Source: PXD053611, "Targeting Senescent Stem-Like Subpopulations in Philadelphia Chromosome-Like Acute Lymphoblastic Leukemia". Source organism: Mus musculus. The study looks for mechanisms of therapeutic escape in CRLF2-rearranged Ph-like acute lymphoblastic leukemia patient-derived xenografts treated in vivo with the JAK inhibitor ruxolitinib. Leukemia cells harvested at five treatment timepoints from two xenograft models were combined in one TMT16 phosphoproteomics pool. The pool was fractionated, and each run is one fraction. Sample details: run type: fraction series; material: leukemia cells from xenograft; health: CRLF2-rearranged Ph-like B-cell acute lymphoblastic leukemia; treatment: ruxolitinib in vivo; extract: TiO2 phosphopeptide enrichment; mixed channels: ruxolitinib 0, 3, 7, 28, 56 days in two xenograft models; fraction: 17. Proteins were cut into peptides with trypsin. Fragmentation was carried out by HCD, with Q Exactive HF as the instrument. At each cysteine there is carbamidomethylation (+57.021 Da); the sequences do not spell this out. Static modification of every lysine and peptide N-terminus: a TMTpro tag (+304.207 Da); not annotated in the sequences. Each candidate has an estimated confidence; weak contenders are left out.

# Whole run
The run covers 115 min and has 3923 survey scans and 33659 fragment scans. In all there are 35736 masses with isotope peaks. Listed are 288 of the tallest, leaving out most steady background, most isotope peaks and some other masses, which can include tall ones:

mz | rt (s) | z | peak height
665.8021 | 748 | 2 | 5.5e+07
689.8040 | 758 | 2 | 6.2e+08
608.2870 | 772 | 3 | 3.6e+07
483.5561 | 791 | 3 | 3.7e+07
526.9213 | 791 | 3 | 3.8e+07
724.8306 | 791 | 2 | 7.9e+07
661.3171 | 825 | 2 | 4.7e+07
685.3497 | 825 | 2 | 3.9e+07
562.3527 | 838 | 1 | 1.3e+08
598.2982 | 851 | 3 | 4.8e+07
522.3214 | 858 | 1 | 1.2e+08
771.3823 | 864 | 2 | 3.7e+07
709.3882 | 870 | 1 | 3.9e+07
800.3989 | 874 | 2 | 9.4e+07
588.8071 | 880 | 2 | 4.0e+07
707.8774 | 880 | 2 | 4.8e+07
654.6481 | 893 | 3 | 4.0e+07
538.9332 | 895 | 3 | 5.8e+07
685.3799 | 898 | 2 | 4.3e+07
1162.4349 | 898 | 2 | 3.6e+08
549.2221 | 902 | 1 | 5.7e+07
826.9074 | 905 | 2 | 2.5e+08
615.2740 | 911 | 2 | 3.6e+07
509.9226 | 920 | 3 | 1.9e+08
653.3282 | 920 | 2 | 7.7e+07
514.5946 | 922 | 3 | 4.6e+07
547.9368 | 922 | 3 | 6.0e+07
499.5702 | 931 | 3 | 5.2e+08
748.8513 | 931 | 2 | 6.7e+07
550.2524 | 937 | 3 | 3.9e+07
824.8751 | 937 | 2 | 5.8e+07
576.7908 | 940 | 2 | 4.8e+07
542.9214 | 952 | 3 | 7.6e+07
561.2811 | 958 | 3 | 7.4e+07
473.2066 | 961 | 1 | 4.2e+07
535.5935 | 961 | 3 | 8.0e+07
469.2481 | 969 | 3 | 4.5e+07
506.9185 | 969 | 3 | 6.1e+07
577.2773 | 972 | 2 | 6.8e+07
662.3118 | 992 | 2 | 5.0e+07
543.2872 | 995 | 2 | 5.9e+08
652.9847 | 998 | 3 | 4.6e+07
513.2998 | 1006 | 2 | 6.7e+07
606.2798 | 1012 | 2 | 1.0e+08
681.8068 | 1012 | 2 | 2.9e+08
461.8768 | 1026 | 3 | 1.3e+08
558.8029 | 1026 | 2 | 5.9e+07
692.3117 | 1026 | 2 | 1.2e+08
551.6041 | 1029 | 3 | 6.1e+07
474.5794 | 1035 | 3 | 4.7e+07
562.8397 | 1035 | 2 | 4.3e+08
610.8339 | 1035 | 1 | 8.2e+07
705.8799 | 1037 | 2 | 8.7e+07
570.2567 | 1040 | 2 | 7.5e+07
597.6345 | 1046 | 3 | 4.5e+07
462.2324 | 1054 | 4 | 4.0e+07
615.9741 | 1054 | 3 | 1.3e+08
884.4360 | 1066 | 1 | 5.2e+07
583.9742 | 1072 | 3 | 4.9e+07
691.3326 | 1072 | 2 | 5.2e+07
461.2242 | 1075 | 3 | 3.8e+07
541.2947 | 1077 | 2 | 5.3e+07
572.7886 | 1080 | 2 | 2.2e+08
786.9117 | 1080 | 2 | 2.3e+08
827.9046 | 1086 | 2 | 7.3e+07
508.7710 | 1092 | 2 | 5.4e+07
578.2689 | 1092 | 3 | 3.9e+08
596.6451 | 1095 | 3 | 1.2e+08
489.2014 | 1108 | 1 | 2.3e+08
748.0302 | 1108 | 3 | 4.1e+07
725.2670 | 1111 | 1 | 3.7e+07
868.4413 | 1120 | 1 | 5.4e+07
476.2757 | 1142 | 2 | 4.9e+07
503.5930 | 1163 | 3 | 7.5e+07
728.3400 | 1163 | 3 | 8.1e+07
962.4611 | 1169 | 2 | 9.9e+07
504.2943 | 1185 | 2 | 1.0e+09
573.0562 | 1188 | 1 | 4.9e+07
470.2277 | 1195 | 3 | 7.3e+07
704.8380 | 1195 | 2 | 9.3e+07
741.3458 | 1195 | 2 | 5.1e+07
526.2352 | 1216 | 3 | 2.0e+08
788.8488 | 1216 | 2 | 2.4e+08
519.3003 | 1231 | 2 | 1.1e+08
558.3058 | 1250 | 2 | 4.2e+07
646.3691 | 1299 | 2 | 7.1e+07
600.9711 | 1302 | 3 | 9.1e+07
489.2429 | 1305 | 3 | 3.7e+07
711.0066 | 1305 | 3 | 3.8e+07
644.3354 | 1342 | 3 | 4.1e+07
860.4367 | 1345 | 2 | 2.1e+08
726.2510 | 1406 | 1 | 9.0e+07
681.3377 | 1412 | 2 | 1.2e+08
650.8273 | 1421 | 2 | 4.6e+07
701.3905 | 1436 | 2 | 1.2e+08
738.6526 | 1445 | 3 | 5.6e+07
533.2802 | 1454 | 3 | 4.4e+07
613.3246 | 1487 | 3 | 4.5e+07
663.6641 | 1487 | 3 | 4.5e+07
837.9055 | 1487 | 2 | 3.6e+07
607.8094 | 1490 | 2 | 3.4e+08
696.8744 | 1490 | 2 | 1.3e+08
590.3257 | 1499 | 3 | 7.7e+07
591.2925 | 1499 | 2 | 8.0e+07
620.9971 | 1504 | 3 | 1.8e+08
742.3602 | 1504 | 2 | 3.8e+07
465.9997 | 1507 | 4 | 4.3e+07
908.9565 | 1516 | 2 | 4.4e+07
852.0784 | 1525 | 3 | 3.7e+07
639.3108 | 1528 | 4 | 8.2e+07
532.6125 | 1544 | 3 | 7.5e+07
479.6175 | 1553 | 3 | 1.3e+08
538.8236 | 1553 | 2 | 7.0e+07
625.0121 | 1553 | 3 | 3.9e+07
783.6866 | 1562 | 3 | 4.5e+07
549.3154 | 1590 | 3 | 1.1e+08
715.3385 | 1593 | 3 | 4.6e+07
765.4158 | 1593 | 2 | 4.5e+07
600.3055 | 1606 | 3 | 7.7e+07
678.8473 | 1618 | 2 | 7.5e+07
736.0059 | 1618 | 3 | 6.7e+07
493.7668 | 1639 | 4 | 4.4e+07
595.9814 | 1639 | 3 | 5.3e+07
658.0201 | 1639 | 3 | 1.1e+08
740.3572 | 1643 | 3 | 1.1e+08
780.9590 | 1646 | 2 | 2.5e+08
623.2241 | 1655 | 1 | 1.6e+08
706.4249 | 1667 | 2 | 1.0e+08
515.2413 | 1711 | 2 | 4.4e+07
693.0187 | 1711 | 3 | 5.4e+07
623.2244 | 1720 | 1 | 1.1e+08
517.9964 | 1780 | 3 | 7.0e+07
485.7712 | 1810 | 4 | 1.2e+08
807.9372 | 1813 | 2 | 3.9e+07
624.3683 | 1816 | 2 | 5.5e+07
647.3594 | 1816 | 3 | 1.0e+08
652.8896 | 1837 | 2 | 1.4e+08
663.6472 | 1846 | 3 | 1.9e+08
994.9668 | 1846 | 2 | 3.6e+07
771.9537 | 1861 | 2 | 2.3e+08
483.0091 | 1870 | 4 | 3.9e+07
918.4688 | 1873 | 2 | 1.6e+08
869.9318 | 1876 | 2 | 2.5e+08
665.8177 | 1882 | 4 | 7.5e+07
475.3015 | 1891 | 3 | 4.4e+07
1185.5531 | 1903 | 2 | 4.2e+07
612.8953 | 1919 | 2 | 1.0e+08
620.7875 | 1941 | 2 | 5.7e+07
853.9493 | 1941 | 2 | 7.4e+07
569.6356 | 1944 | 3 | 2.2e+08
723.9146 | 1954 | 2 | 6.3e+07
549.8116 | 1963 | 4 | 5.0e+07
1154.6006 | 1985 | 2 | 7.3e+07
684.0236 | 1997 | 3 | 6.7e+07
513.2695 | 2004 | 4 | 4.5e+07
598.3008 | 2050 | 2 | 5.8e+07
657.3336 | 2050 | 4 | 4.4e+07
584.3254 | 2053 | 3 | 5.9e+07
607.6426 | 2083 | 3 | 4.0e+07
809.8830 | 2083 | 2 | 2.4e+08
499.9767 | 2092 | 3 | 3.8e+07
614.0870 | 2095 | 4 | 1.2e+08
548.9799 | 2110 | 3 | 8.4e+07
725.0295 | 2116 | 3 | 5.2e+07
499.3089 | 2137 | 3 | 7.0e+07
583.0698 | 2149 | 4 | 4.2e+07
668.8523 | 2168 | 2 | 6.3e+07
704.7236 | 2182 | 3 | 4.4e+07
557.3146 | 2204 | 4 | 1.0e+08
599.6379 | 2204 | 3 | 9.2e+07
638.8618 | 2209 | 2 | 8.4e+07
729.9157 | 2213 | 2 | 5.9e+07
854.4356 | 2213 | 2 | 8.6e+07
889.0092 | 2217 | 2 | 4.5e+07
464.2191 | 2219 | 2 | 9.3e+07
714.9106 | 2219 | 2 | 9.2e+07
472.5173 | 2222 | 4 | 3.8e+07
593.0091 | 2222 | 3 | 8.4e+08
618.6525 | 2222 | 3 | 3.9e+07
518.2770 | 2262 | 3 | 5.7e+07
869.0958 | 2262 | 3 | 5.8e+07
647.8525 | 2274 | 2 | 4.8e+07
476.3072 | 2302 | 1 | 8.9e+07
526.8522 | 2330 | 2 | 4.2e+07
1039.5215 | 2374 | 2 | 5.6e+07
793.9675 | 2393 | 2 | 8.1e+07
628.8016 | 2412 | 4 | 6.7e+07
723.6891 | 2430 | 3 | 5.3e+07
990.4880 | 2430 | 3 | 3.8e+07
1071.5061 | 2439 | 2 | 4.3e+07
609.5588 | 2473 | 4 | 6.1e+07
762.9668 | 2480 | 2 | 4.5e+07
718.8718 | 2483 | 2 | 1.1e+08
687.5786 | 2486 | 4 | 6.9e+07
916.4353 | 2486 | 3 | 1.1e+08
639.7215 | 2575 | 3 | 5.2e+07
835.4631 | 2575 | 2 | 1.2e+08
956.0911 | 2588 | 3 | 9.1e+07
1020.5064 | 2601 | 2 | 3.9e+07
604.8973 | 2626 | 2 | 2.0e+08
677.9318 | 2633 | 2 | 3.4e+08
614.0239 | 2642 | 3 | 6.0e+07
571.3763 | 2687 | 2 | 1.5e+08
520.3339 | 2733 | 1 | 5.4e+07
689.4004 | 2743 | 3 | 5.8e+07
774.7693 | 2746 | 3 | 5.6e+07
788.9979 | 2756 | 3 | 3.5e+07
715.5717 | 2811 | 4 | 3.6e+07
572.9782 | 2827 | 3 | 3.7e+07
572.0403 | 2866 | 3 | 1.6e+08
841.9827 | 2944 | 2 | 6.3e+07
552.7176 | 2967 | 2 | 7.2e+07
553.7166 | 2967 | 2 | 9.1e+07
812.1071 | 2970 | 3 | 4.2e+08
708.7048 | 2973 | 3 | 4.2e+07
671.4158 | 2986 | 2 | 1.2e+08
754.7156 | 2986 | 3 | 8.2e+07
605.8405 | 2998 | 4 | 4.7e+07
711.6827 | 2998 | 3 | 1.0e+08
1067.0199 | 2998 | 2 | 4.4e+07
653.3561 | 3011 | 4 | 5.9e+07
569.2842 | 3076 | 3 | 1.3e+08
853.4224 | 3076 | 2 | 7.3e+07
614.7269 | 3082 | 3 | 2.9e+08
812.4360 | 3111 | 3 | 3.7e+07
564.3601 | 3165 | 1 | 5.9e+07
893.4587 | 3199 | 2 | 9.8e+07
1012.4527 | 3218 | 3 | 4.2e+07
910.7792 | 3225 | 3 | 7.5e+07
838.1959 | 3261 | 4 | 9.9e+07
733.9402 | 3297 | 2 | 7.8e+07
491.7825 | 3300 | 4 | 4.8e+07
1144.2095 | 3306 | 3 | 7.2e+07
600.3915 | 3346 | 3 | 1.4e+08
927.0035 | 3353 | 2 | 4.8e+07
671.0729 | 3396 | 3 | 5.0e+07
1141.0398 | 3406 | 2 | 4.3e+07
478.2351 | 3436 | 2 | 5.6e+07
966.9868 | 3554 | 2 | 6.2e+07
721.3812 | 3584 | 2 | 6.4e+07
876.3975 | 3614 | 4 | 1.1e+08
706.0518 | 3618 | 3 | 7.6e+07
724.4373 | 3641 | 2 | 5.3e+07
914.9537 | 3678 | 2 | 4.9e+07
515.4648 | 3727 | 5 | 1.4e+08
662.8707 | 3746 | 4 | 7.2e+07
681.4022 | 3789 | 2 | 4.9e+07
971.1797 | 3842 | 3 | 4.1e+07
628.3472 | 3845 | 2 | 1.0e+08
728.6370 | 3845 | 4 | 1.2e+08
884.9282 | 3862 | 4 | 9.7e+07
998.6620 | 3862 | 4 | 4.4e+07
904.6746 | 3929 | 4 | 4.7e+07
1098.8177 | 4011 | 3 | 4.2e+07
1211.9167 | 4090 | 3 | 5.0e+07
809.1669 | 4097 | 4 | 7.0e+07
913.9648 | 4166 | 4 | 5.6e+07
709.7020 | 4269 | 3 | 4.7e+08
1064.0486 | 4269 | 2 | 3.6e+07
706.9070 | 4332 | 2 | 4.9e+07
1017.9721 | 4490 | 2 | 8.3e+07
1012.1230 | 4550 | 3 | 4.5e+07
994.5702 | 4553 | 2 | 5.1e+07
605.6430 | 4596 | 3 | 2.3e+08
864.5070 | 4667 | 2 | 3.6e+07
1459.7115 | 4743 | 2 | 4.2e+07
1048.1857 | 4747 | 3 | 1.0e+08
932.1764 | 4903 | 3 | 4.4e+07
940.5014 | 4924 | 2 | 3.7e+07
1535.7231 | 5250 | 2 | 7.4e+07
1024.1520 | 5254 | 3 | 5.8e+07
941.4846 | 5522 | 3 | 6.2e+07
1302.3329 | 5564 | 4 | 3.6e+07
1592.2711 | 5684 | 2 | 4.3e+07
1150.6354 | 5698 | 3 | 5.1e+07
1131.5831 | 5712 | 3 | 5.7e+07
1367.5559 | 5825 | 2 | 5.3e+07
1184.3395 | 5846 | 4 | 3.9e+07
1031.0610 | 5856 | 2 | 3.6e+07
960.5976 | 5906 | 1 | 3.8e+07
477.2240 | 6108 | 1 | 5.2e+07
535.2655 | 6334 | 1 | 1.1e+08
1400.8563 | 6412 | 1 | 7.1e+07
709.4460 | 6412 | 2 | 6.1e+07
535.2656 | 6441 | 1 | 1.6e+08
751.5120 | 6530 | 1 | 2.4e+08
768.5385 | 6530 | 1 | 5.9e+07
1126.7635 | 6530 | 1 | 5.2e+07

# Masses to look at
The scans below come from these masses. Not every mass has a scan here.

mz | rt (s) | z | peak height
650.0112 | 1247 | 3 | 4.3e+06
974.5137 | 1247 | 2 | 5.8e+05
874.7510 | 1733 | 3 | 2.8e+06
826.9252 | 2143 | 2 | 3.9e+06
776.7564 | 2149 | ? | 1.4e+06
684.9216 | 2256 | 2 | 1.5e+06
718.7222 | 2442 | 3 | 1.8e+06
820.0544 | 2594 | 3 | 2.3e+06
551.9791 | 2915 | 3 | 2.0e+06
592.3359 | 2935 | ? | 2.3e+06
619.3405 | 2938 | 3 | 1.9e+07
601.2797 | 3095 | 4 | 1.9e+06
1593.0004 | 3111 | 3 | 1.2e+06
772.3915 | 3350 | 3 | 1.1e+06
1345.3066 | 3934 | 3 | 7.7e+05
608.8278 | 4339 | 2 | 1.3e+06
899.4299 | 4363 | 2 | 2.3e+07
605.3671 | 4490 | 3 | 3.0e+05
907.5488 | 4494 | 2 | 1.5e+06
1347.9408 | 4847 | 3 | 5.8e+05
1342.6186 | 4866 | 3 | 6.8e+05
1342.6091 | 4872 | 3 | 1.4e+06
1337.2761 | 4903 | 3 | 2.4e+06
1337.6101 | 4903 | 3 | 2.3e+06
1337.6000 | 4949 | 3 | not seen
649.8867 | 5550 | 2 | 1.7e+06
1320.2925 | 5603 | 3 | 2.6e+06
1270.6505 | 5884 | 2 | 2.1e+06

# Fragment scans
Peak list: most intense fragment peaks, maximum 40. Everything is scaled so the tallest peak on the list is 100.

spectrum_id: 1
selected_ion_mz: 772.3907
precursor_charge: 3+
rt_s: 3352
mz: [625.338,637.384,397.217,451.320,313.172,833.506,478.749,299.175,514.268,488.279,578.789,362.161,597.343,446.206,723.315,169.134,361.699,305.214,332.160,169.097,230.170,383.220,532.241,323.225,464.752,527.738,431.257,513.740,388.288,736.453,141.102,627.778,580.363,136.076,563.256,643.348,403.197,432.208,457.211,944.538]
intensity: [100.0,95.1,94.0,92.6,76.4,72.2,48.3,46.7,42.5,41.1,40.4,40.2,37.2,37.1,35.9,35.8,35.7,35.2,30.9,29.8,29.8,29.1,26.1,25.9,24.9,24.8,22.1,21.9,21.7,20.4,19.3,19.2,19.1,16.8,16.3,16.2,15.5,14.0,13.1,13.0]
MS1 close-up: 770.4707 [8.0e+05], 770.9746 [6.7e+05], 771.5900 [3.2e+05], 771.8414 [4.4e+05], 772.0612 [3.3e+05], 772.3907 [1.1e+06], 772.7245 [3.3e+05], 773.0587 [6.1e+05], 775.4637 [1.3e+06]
Proposed peptides:
  GS(+79.97)GHPAYAEVEPVGEK (confidence 99%)
Peak assignments: imm(Y) at 136.08; int. PA-CO at 141.10; int. PA at 169.10; cleaved tag at 305.21; b4-H3PO4^2+ at 313.17; int. PAY at 332.16; b5-H3PO4^2+ at 361.70; b4^2+ at 362.16; b6-H3PO4^2+ at 397.22; int. PAYA at 403.20; b2-H3PO4 at 431.26; b6^2+ at 446.21; y1 at 451.32; b7-H3PO4^2+ at 478.75; b3-H3PO4 at 488.28; b8-H3PO4^2+ at 514.27; b7^2+ at 527.74; int. PAYAE at 532.24; b8^2+ at 563.26; b9-H3PO4^2+ at 578.79; y2 at 580.36; b4-H3PO4 at 625.34; b9^2+ at 627.78; y3 at 637.38; b4 at 723.32; y4 at 736.45; y5 at 833.51; y6-H2O at 944.54

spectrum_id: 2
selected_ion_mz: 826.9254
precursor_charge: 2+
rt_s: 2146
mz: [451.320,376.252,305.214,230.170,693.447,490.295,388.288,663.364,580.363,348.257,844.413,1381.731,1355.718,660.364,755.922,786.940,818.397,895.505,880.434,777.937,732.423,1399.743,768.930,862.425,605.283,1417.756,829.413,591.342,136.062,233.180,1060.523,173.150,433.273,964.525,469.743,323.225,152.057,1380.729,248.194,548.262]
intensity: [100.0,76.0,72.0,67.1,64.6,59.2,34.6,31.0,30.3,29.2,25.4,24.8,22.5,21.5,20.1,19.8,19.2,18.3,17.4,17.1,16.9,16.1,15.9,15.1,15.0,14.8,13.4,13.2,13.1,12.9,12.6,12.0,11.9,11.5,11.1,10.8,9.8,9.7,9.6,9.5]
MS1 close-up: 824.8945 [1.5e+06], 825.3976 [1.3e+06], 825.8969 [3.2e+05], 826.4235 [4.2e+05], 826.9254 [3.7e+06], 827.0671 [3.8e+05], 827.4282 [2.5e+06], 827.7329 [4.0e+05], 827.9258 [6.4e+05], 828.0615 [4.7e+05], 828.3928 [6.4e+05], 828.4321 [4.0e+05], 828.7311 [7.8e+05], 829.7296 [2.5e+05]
Proposed peptides:
  ANTS(+79.97)SDLEK (confidence 95%)
Peak assignments: cleaved tag at 305.21; a1 at 348.26; b1 at 376.25; y1 at 451.32; b2 at 490.30; y2 at 580.36; b3 at 591.34; b4-H3PO4 at 660.36; y3 at 693.45; precursor-H3PO4^2+ at 777.94; b6-H3PO4 at 862.43; y5 at 895.51; y6-H3PO4 at 964.53

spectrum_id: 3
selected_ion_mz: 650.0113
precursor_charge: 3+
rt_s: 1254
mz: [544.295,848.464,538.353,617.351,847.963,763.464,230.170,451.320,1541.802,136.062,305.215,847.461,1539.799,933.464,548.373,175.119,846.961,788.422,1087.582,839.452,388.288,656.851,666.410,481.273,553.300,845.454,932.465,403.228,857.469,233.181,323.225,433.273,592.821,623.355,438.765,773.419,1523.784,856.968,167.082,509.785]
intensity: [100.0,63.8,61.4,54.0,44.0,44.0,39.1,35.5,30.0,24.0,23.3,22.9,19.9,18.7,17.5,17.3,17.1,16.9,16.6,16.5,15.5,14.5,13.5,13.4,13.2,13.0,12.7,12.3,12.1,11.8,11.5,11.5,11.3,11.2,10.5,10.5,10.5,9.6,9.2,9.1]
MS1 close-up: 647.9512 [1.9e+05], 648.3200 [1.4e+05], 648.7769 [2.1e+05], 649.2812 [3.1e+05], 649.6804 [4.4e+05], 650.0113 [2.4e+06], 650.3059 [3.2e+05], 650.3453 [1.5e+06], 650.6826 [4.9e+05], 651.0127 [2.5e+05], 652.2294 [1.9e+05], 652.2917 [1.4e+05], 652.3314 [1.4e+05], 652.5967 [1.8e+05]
Proposed peptides:
  QRESVGGS(+79.97)PQSK (confidence 99%)
Peak assignments: cleaved tag at 305.22; b4^2+ at 403.23; b1 at 433.27; y1 at 451.32; b6^2+ at 481.27; b7^2+ at 509.79; y2 at 538.35; b8-H3PO4^2+ at 544.30; b9-H3PO4^2+ at 592.82; precursor-H3PO4^3+ at 617.35; b10-H3PO4^2+ at 656.85; y3 at 666.41; y4 at 763.46; b4-NH3 at 788.42; b8-H3PO4 at 1087.58

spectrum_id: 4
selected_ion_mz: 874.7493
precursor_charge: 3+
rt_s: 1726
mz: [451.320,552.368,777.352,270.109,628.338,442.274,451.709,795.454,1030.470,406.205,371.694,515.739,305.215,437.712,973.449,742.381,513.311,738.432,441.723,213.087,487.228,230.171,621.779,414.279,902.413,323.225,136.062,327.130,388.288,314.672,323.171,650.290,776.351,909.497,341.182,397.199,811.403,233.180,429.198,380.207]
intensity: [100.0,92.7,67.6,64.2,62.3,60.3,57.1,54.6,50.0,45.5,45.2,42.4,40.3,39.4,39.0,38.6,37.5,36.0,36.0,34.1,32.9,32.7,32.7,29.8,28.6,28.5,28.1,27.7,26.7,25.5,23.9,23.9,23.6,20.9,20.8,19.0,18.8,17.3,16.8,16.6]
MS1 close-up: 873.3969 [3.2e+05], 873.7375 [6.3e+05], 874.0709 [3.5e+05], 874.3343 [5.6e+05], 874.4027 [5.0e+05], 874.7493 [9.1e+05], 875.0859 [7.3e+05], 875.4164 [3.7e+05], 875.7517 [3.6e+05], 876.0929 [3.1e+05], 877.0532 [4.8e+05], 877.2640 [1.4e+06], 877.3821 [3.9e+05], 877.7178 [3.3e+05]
Proposed peptides:
  HADNCAGPDGVEGENGGETK (confidence 99%)
Peak assignments: int. PD at 213.09; int. GPD at 270.11; cleaved tag at 305.22; b3^2+ at 314.67; int. GPDG at 327.13; b4^2+ at 371.69; a1 at 414.28; b1 at 442.27; y1 at 451.32; b5^2+ at 451.71; b6^2+ at 487.23; b2 at 513.31; b7^2+ at 515.74; y2 at 552.37; b9^2+ at 621.78; b3 at 628.34; b10^2+ at 650.29; y4 at 738.43; b4 at 742.38; y5 at 795.45; b5 at 902.41; y6 at 909.50; b6 at 973.45; b7 at 1030.47

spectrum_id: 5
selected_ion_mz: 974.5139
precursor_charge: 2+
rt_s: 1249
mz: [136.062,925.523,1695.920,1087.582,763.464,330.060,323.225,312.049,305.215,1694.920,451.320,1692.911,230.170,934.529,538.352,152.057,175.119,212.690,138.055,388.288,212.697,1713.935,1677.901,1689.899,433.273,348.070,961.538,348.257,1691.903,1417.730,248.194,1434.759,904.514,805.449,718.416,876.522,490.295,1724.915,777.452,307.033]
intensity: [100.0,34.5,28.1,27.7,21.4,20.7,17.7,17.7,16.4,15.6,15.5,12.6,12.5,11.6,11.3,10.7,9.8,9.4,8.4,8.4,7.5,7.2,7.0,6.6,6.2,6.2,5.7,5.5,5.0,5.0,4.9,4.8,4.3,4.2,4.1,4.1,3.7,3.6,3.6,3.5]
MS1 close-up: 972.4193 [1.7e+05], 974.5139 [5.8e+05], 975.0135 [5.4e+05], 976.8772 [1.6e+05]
Same neutral mass as scan 3, at another charge and at about the same time. Shared peaks include that scan's b1, y1, y2 and y4.
Proposed peptides:
  QRESVGGS(+79.97)PQSK (confidence 99%)
Peak assignments: cleaved tag at 305.22; b1 at 433.27; y1 at 451.32; y2 at 538.35; b3 at 718.42; y4 at 763.46; a4 at 777.45; b4 at 805.45; a5 at 876.52; b5 at 904.51; precursor-H3PO4^2+ at 925.52; b6 at 961.54; b8-H3PO4 at 1087.58

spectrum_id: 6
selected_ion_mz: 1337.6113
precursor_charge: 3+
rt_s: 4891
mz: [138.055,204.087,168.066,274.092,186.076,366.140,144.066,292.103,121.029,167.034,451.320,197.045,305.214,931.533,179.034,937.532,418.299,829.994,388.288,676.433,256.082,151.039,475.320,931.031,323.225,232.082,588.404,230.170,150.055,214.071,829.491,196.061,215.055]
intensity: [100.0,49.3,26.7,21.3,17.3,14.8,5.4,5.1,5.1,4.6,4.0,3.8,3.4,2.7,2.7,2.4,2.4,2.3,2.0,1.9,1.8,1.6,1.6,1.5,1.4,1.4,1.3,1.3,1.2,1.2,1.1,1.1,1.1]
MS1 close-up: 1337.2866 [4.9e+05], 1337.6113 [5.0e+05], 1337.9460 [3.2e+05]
Proposed peptides:
  LGIYADVGNK with an N-glycan of about 2353 Da, composition not settled (confidence 90%)
Peak assignments: oxonium HexNAc fragment at 138.06; oxonium HexNAc fragment at 144.07; oxonium HexNAc-2H2O at 168.07; oxonium HexNAc-H2O at 186.08; oxonium HexNAc at 204.09; cleaved tag at 305.21; oxonium HexHexNAc at 366.14; b1 at 418.30; y1 at 451.32; b2 at 475.32; b3 at 588.40; Y0^2+ at 829.49; Y1^2+ at 931.03; Y1^2+ iso1 at 931.53; b6 at 937.53

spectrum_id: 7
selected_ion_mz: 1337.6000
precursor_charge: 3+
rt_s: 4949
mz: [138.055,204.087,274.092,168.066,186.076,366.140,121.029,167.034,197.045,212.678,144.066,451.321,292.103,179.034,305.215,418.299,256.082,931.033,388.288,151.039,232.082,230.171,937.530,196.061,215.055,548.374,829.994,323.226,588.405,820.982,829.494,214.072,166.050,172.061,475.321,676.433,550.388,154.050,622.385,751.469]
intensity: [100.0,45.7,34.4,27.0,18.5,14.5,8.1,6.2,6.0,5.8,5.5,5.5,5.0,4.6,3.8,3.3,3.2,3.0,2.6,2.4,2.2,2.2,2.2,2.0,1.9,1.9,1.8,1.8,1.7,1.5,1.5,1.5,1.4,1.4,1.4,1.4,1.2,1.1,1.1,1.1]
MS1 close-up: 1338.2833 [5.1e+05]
Proposed peptides:
  LGIYADVGNK with an N-glycan of about 2351 Da, composition not settled, taking the precursor as the M+2 isotope peak (confidence 90%)
Peak assignments: oxonium HexNAc fragment at 138.06; oxonium HexNAc fragment at 144.07; oxonium HexNAc-2H2O at 168.07; oxonium HexNAc-H2O at 186.08; oxonium HexNAc at 204.09; cleaved tag at 305.22; oxonium HexHexNAc at 366.14; b1 at 418.30; y1 at 451.32; b2 at 475.32; b3 at 588.41; y3 at 622.39; b4 at 751.47; Y0^2+ at 829.49; Y0^2+ iso1 at 829.99; Y1^2+ at 931.03; b6 at 937.53

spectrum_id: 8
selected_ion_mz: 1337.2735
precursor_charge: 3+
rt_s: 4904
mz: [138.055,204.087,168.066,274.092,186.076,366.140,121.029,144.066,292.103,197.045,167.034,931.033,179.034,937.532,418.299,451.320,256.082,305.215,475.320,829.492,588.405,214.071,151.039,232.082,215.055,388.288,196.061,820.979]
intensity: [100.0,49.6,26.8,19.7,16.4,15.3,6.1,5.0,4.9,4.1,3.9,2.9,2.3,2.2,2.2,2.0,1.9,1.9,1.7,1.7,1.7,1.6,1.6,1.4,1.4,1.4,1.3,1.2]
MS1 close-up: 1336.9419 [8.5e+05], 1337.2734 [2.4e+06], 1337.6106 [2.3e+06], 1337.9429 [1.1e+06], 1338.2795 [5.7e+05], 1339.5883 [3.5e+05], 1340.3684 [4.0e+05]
Proposed peptides:
  LGIYADVGNK, glycosylated (about 2352 Da of glycan, composition uncertain) (confidence 90%)
Peak assignments: oxonium HexNAc fragment at 138.06; oxonium HexNAc fragment at 144.07; oxonium HexNAc-2H2O at 168.07; oxonium HexNAc-H2O at 186.08; oxonium HexNAc at 204.09; oxonium NeuAc-H2O at 274.09; oxonium NeuAc at 292.10; cleaved tag at 305.22; oxonium HexHexNAc at 366.14; b1 at 418.30; y1 at 451.32; b2 at 475.32; b3 at 588.41; Y0^2+ at 829.49; Y1^2+ at 931.03; b6 at 937.53

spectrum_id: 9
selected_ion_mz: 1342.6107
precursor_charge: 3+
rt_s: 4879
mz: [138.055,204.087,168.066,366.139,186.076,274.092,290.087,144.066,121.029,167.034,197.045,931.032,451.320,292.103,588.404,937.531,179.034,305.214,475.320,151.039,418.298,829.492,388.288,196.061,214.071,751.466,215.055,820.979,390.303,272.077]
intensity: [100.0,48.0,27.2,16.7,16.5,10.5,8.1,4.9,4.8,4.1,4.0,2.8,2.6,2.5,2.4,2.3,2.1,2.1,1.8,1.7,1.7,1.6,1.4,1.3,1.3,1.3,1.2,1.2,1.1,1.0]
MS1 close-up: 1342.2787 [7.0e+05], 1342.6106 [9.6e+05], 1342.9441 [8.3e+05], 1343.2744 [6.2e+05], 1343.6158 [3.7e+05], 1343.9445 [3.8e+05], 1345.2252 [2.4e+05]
Proposed peptides:
  LGIYADVGN(+2366.83)K isolated at M+1 (confidence 90%)
Peak assignments: oxonium HexNAc fragment at 138.06; oxonium HexNAc fragment at 144.07; oxonium HexNAc-2H2O at 168.07; oxonium HexNAc-H2O at 186.08; oxonium HexNAc at 204.09; oxonium NeuAc-H2O at 274.09; oxonium NeuAc at 292.10; cleaved tag at 305.21; oxonium HexHexNAc at 366.14; a1 at 390.30; b1 at 418.30; y1 at 451.32; b2 at 475.32; b3 at 588.40; b4 at 751.47; Y0^2+ at 829.49; Y1^2+ at 931.03; b6 at 937.53

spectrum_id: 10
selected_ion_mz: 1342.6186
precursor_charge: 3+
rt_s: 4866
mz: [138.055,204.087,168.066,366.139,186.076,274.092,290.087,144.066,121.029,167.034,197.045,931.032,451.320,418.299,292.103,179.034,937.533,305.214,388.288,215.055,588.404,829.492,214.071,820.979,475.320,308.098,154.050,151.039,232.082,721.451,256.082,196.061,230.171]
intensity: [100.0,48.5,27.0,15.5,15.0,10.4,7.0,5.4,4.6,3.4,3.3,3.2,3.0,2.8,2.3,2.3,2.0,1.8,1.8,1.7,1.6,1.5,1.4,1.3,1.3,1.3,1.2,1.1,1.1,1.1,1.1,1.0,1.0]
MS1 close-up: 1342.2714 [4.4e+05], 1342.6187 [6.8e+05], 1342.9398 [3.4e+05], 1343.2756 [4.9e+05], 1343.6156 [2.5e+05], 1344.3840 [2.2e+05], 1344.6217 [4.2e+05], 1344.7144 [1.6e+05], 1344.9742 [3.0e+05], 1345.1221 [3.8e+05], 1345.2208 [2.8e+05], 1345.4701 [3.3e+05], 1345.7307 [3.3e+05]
Proposed peptides:
  LGIYADVGNK carrying about 2368 Da of N-glycan of unsettled composition (confidence 90%)
Peak assignments: oxonium HexNAc fragment at 138.06; oxonium HexNAc fragment at 144.07; oxonium HexNAc-2H2O at 168.07; oxonium HexNAc-H2O at 186.08; oxonium HexNAc at 204.09; oxonium NeuAc-H2O at 274.09; oxonium NeuAc at 292.10; cleaved tag at 305.21; oxonium HexHexNAc at 366.14; b1 at 418.30; y1 at 451.32; b2 at 475.32; b3 at 588.40; y4 at 721.45; Y0^2+ at 829.49; Y1^2+ at 931.03; b6 at 937.53

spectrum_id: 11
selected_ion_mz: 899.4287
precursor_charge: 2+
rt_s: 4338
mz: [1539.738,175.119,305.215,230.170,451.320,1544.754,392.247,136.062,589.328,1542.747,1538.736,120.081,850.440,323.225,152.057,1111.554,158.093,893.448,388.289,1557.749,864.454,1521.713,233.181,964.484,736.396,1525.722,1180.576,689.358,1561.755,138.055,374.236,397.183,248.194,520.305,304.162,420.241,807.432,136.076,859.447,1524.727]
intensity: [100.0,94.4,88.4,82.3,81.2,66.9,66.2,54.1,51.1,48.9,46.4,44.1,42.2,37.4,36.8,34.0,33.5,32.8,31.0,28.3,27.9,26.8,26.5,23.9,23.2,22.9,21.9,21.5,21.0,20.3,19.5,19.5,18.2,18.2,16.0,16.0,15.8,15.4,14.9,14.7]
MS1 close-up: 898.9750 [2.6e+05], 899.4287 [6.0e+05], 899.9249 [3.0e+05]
Proposed peptides:
  SQS(+79.97)FAGFSGLQER (confidence 99%)
Peak assignments: imm(F) at 120.08; y1-NH3 at 158.09; y1 at 175.12; y2 at 304.16; cleaved tag at 305.22; b1 at 392.25; b2 at 520.31; b3-H3PO4 at 589.33; y6 at 689.36; b4-H3PO4 at 736.40; b5-H3PO4 at 807.43; precursor-H3PO4^2+ at 850.44; b6-H3PO4 at 864.45; y8 at 893.45; y9 at 964.48; y10 at 1111.55; y11-H3PO4 at 1180.58

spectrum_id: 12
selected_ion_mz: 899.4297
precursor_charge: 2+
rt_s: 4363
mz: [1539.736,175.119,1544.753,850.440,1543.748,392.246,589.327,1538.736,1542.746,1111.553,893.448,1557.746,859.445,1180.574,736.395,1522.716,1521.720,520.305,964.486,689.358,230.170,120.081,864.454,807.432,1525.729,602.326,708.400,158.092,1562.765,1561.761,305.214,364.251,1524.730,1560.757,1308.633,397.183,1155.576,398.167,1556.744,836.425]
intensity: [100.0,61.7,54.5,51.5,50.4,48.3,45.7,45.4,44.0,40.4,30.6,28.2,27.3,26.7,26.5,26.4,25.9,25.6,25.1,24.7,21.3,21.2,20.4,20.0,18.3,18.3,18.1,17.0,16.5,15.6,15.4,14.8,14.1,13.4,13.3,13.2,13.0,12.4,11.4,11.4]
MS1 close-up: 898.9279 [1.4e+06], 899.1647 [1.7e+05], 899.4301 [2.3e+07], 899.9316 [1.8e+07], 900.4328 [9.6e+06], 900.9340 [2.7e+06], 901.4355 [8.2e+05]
The same precursor as scan 11 and at about the same time. The peaks in common include that scan's b1, b2, y1, y6, y8, y9 and y10.
Proposed peptides:
  SQS(+79.97)FAGFSGLQER (confidence 99%)
Peak assignments: imm(F) at 120.08; y1-NH3 at 158.09; y1 at 175.12; cleaved tag at 305.21; a1 at 364.25; b1 at 392.25; b2 at 520.31; b3-H3PO4 at 589.33; y5 at 602.33; y6 at 689.36; b4-H3PO4 at 736.40; b5-H3PO4 at 807.43; y7 at 836.43; precursor-H3PO4^2+ at 850.44; b6-H3PO4 at 864.45; y8 at 893.45; y9 at 964.49; y10 at 1111.55; b9-H3PO4 at 1155.58; y11-H3PO4 at 1180.57; y12-H3PO4 at 1308.63

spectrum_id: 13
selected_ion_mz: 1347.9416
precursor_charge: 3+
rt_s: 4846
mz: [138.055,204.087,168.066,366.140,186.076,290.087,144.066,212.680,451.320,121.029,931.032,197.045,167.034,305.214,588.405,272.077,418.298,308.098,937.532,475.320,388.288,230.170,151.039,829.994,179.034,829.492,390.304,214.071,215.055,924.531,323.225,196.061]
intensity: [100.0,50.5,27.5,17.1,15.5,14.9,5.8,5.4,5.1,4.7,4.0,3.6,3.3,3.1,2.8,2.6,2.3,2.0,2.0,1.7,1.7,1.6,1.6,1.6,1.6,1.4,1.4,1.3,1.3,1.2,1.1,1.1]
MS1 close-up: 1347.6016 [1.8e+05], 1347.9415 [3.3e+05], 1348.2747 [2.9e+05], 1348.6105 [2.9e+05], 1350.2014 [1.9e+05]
Proposed peptides:
  LGIYADVGNK plus an N-glycan near 2384 Da; its composition is open (confidence 90%)
Peak assignments: oxonium HexNAc fragment at 138.06; oxonium HexNAc fragment at 144.07; oxonium HexNAc-2H2O at 168.07; oxonium HexNAc-H2O at 186.08; oxonium HexNAc at 204.09; cleaved tag at 305.21; oxonium HexHexNAc at 366.14; a1 at 390.30; b1 at 418.30; y1 at 451.32; b2 at 475.32; b3 at 588.41; Y0^2+ at 829.49; Y0^2+ iso1 at 829.99; Y1^2+ at 931.03; b6 at 937.53

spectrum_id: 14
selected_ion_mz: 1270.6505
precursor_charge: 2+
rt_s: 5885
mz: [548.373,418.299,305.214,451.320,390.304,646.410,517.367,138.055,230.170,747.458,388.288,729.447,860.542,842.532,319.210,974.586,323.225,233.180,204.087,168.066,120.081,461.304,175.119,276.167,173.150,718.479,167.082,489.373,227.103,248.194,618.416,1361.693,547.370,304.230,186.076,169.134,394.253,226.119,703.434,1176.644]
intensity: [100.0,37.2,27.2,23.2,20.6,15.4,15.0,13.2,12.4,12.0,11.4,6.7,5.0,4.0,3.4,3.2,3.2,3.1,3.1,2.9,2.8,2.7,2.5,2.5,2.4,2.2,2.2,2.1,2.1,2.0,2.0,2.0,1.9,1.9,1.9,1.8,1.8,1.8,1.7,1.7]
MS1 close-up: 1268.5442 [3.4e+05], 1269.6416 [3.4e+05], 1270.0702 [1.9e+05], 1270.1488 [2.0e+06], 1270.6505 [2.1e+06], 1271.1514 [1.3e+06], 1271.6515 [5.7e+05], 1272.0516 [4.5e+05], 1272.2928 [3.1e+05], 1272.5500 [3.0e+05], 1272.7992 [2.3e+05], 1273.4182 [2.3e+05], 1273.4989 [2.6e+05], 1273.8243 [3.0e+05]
Proposed peptides:
  IVETINSDSDS(+79.97)EFGIPK isolated at M+1 (confidence 50%)
  IVETINSDS(+79.97)DSEFGIPK isolated at M+1 (confidence 45%)
Localization is not certain.
Peak assignments, taking the likeliest candidate: imm(F) at 120.08; cleaved tag at 305.21; a1 at 390.30; b1 at 418.30; y1 at 451.32; a2 at 489.37; b2 at 517.37; y2 at 548.37; a3 at 618.42; b3 at 646.41; y4 at 718.48; b4-H2O at 729.45; b4 at 747.46; b5-H2O at 842.53; b5 at 860.54; b6 at 974.59; b8 at 1176.64

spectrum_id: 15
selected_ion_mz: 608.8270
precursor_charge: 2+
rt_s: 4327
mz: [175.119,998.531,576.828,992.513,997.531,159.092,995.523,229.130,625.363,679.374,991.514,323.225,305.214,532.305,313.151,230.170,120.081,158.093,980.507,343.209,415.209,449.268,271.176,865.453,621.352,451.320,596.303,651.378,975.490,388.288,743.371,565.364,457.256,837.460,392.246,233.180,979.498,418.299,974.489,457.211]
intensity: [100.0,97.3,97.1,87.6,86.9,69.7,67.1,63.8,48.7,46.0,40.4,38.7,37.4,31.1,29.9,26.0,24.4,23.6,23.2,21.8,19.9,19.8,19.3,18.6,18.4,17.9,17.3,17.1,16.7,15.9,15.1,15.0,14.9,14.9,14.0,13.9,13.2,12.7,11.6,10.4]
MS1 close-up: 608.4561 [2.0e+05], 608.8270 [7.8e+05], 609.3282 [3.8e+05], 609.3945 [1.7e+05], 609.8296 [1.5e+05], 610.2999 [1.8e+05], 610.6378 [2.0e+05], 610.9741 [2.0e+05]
Proposed peptides:
  SGM(+15.99)FWLR (confidence 85%)
Peak assignments: imm(F) at 120.08; y1-NH3 at 158.09; imm(W) at 159.09; y1 at 175.12; y2-NH3 at 271.18; cleaved tag at 305.21; b1 at 392.25; b2 at 449.27; y3-NH3 at 457.26; b3-CH4SO at 532.31; precursor-CH4SO^2+ at 576.83; b3 at 596.30; y4 at 621.35; b4-CH4SO at 679.37; b4 at 743.37; b5-CH4SO at 865.45

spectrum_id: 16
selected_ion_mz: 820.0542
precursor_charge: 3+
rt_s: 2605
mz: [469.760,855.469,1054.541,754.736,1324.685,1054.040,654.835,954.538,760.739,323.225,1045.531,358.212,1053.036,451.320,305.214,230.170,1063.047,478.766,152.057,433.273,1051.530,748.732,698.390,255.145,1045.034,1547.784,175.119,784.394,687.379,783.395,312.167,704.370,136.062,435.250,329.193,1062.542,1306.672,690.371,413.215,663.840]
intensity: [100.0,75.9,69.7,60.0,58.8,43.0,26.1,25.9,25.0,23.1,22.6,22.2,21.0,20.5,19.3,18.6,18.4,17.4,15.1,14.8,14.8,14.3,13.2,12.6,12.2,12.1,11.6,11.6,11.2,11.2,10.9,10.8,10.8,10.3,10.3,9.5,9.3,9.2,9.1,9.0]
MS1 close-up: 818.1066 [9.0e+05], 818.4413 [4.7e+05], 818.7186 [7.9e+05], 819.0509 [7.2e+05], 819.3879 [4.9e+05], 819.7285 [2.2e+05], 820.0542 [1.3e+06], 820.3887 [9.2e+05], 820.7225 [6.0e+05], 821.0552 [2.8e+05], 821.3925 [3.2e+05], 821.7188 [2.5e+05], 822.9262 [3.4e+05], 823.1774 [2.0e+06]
Proposed peptides:
  QGS(+79.97)RPGS(+79.97)PGSEVPAASVTGPR (confidence 70%)
  QGS(+79.97)RPGSPGS(+79.97)EVPAASVTGPR (confidence 15%)
Localization is not certain.
Peak assignments, taking the likeliest candidate: y1 at 175.12; y2-NH3 at 255.15; cleaved tag at 305.21; y3-NH3 at 312.17; y3 at 329.19; b4-H3PO4^2+ at 358.21; y4-NH3 at 413.22; b1 at 433.27; b6-H3PO4^2+ at 435.25; y7 at 687.38; y9 at 855.47; y10 at 954.54; y14-H2O at 1306.67; y14 at 1324.69; y17-H3PO4 at 1547.78

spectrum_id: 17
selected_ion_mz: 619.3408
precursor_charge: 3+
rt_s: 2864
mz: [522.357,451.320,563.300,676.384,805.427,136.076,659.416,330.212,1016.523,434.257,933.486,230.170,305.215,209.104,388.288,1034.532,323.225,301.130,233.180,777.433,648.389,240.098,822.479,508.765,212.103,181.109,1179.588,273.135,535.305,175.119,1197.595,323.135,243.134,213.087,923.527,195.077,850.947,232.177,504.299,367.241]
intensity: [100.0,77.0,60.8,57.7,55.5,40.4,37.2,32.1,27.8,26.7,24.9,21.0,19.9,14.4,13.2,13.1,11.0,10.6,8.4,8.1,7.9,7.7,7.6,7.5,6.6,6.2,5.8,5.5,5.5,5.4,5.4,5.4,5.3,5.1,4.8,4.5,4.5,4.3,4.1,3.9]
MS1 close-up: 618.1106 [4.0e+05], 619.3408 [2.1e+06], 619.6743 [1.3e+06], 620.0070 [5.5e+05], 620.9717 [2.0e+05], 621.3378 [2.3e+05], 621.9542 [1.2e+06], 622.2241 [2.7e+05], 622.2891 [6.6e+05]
Proposed peptides:
  EELEQTYHAK (confidence 99%)
Peak assignments: imm(Y) at 136.08; int. HA-CO at 181.11; int. HA at 209.10; int. EL at 243.13; int. YH-CO at 273.14; int. YH at 301.13; cleaved tag at 305.22; y3^2+ at 330.21; b1 at 434.26; y1 at 451.32; y2 at 522.36; a2 at 535.31; b2 at 563.30; a3 at 648.39; y3 at 659.42; b3 at 676.38; a4 at 777.43; b4 at 805.43; y4 at 822.48; y5 at 923.53; b5 at 933.49; b6-H2O at 1016.52; b6 at 1034.53; b7-H2O at 1179.59; b7 at 1197.60

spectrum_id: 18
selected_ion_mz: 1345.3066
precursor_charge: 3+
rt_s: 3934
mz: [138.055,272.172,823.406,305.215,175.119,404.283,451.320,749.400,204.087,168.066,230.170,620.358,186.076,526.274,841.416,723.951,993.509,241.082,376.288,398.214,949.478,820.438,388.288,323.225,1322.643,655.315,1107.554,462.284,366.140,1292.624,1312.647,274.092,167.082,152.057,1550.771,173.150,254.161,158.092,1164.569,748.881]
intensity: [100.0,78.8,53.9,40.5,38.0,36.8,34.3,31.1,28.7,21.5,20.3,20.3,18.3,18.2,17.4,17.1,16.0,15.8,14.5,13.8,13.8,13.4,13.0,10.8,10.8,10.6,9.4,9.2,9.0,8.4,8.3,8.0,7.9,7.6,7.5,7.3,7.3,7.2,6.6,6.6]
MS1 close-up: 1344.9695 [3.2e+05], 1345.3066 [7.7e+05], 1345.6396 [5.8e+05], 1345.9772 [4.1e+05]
Proposed peptides:
  VSEEAESQQWDTSKGDQVSQNGLPAEQGS(+79.97)PR isolated at M+1 (confidence 99%)
Peak assignments: y1-NH3 at 158.09; y1 at 175.12; y2-H2O at 254.16; y2 at 272.17; cleaved tag at 305.22; a1 at 376.29; y4-H3PO4 at 398.21; b1 at 404.28; y5-H3PO4 at 526.27; b3 at 620.36; y6-H3PO4 at 655.32; b4 at 749.40; b5 at 820.44; y8-H3PO4 at 823.41; b6 at 949.48; y10-H3PO4 at 993.51; b14^2+ at 1107.55; b8 at 1164.57; b9 at 1292.62; y13-H3PO4 at 1322.64

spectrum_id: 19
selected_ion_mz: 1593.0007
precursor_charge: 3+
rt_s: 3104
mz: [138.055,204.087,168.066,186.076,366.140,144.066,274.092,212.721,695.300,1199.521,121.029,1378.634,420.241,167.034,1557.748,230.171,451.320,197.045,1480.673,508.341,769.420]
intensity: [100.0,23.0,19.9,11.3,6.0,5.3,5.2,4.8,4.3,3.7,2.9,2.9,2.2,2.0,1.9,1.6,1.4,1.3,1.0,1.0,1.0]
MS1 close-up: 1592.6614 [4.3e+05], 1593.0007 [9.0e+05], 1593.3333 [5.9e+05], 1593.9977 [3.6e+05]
Proposed peptides: not identified

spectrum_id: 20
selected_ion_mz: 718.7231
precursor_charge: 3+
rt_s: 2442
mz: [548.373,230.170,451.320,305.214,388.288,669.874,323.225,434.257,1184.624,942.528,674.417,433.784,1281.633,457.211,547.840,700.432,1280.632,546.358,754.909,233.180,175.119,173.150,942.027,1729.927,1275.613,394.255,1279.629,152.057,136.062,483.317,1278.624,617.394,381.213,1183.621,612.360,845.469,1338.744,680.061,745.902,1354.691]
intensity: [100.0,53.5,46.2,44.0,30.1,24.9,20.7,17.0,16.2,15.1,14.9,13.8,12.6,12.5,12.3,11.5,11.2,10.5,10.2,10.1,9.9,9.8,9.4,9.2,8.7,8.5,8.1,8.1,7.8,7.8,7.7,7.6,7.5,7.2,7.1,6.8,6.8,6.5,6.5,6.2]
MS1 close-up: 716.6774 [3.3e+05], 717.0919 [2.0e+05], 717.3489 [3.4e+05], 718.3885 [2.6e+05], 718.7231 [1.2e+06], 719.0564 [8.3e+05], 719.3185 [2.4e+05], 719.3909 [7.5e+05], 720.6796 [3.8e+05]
Proposed peptides:
  EKVEEDTS(+79.97)PK (confidence 95%)
Peak assignments: cleaved tag at 305.21; b2^2+ at 433.78; b1 at 434.26; y1 at 451.32; b3^2+ at 483.32; b4^2+ at 547.84; y2 at 548.37; b5^2+ at 612.36; y3-H3PO4 at 617.39; b6^2+ at 669.87; b8-H3PO4^2+ at 754.91; b6 at 1338.74

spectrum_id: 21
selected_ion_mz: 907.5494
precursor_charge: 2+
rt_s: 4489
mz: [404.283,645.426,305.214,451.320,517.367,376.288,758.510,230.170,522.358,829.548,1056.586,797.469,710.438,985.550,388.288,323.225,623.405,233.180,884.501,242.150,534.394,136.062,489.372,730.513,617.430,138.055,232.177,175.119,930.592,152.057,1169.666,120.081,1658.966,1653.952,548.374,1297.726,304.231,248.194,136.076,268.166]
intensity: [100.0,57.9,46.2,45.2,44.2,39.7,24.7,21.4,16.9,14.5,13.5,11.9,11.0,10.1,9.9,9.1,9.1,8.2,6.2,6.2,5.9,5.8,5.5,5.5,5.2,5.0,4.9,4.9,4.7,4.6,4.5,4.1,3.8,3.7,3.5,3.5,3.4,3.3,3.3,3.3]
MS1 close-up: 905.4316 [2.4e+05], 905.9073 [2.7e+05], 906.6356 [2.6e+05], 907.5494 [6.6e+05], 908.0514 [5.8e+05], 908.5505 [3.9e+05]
Proposed peptides:
  VIQIATSSSTAK (confidence 99%)
Peak assignments: int. IQ at 242.15; cleaved tag at 305.21; a1 at 376.29; b1 at 404.28; y1 at 451.32; a2 at 489.37; b2 at 517.37; y2 at 522.36; a3 at 617.43; y3 at 623.41; b3 at 645.43; y4 at 710.44; a4 at 730.51; b4 at 758.51; y5 at 797.47; b5 at 829.55; y6 at 884.50; b6 at 930.59; y7 at 985.55; y8 at 1056.59; y9 at 1169.67; y10 at 1297.73

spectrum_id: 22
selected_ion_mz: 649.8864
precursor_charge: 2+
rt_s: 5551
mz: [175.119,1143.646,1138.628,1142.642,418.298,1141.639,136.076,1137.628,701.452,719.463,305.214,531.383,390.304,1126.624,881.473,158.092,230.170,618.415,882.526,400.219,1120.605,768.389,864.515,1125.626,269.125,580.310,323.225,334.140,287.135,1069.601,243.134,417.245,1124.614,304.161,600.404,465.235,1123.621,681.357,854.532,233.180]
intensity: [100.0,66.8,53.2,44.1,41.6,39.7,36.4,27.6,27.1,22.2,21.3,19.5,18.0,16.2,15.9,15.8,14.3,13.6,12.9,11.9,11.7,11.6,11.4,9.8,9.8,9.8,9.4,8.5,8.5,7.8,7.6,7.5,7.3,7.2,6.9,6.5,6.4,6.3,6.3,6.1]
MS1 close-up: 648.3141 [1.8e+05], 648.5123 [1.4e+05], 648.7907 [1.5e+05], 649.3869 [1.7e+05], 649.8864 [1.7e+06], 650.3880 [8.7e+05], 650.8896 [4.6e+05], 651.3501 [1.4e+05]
Proposed peptides:
  LLSTYLER (confidence 99%)
Peak assignments: imm(Y) at 136.08; y1-NH3 at 158.09; y1 at 175.12; int. LE at 243.13; y2-NH3 at 287.14; y2 at 304.16; cleaved tag at 305.21; a1 at 390.30; y3-NH3 at 400.22; y3 at 417.25; b1 at 418.30; int. LSTY at 465.24; b2 at 531.38; y4 at 580.31; b3-H2O at 600.40; b3 at 618.42; y5 at 681.36; b4-H2O at 701.45; b4 at 719.46; y6 at 768.39; a5 at 854.53; b5-H2O at 864.52; y7 at 881.47; b5 at 882.53

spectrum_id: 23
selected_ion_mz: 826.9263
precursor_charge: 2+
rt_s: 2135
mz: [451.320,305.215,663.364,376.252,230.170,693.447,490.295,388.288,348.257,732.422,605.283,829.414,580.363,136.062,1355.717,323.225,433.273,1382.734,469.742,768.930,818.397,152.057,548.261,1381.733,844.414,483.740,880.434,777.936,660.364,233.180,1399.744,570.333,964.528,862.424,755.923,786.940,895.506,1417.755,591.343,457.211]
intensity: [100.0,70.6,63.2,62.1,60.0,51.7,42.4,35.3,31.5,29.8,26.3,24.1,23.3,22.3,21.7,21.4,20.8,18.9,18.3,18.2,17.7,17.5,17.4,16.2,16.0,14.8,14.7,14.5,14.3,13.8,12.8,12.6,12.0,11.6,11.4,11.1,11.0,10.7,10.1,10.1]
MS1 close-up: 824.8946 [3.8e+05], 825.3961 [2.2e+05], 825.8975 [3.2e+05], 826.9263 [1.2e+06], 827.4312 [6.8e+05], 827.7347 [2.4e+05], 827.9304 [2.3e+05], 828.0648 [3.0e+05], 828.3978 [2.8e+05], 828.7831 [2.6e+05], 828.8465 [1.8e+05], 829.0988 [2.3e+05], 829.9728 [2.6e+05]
The same precursor as scan 2 and at about the same time. The peaks in common include that scan's b1, b2, b3, y1, y2, y3 and y5.
Proposed peptides:
  ANTS(+79.97)SDLEK (confidence 98%)
Peak assignments: cleaved tag at 305.22; a1 at 348.26; b1 at 376.25; y1 at 451.32; b2 at 490.30; y2 at 580.36; b3 at 591.34; b4-H3PO4 at 660.36; y3 at 693.45; precursor-H3PO4^2+ at 777.94; b6-H3PO4 at 862.42; y5 at 895.51; y6-H3PO4 at 964.53

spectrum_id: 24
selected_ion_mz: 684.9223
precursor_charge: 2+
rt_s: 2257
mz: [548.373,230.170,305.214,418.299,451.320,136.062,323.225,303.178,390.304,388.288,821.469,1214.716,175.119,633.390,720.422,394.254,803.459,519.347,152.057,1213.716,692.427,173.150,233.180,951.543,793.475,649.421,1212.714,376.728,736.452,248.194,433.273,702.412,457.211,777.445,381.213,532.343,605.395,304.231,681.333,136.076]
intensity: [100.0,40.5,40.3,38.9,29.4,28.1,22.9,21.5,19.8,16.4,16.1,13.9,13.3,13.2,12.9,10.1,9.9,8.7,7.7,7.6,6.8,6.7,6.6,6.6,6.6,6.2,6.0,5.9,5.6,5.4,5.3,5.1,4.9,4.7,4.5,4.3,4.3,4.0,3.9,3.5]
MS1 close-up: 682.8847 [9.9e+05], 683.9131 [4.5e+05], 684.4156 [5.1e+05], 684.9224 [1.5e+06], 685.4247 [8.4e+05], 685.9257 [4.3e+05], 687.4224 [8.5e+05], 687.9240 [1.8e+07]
Proposed peptides:
  LTNSTPK (confidence 95%)
Peak assignments: cleaved tag at 305.21; a1 at 390.30; b1 at 418.30; y1 at 451.32; b2 at 519.35; y2 at 548.37; a3 at 605.40; b3 at 633.39; y3 at 649.42; a4 at 692.43; b4-H2O at 702.41; b4 at 720.42; y4 at 736.45; a5 at 793.48; b5-H2O at 803.46; b5 at 821.47; y6 at 951.54

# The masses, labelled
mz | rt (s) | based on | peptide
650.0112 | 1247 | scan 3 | QRESVGGS(+79.97)PQSK
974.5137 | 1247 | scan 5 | QRESVGGS(+79.97)PQSK
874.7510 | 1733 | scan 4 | HADNCAGPDGVEGENGGETK
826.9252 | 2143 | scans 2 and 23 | ANTS(+79.97)SDLEK
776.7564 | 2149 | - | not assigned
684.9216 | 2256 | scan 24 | LTNSTPK
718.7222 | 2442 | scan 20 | EKVEEDTS(+79.97)PK
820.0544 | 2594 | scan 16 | QGS(+79.97)RPGS(+79.97)PGSEVPAASVTGPR (site uncertain)
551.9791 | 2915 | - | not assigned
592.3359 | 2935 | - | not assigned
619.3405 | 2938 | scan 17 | EELEQTYHAK
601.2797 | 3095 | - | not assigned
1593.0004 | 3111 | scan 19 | not assigned
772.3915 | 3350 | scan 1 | GS(+79.97)GHPAYAEVEPVGEK
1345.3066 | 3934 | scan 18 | VSEEAESQQWDTSKGDQVSQNGLPAEQGS(+79.97)PR isolated at M+1
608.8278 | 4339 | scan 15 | SGM(+15.99)FWLR
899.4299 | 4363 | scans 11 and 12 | SQS(+79.97)FAGFSGLQER
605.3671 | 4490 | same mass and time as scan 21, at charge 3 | VIQIATSSSTAK
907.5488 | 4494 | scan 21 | VIQIATSSSTAK
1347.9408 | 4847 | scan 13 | LGIYADVGNK, glycosylated (about 2384 Da of glycan, composition uncertain)
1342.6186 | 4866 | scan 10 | LGIYADVGNK plus an N-glycan near 2368 Da; its composition is open
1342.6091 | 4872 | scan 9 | LGIYADVGN(+2366.83)K isolated at M+1
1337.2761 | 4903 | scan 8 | LGIYADVGNK carrying about 2352 Da of N-glycan of unsettled composition
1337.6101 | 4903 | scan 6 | LGIYADVGNK, glycosylated (about 2353 Da of glycan, composition uncertain)
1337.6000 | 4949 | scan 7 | LGIYADVGNK carrying about 2351 Da of N-glycan of unsettled composition, taking the precursor as the M+2 isotope peak
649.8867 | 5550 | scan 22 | LLSTYLER
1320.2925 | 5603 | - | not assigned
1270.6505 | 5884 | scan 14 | IVETINSDSDS(+79.97)EFGIPK isolated at M+1 (site uncertain)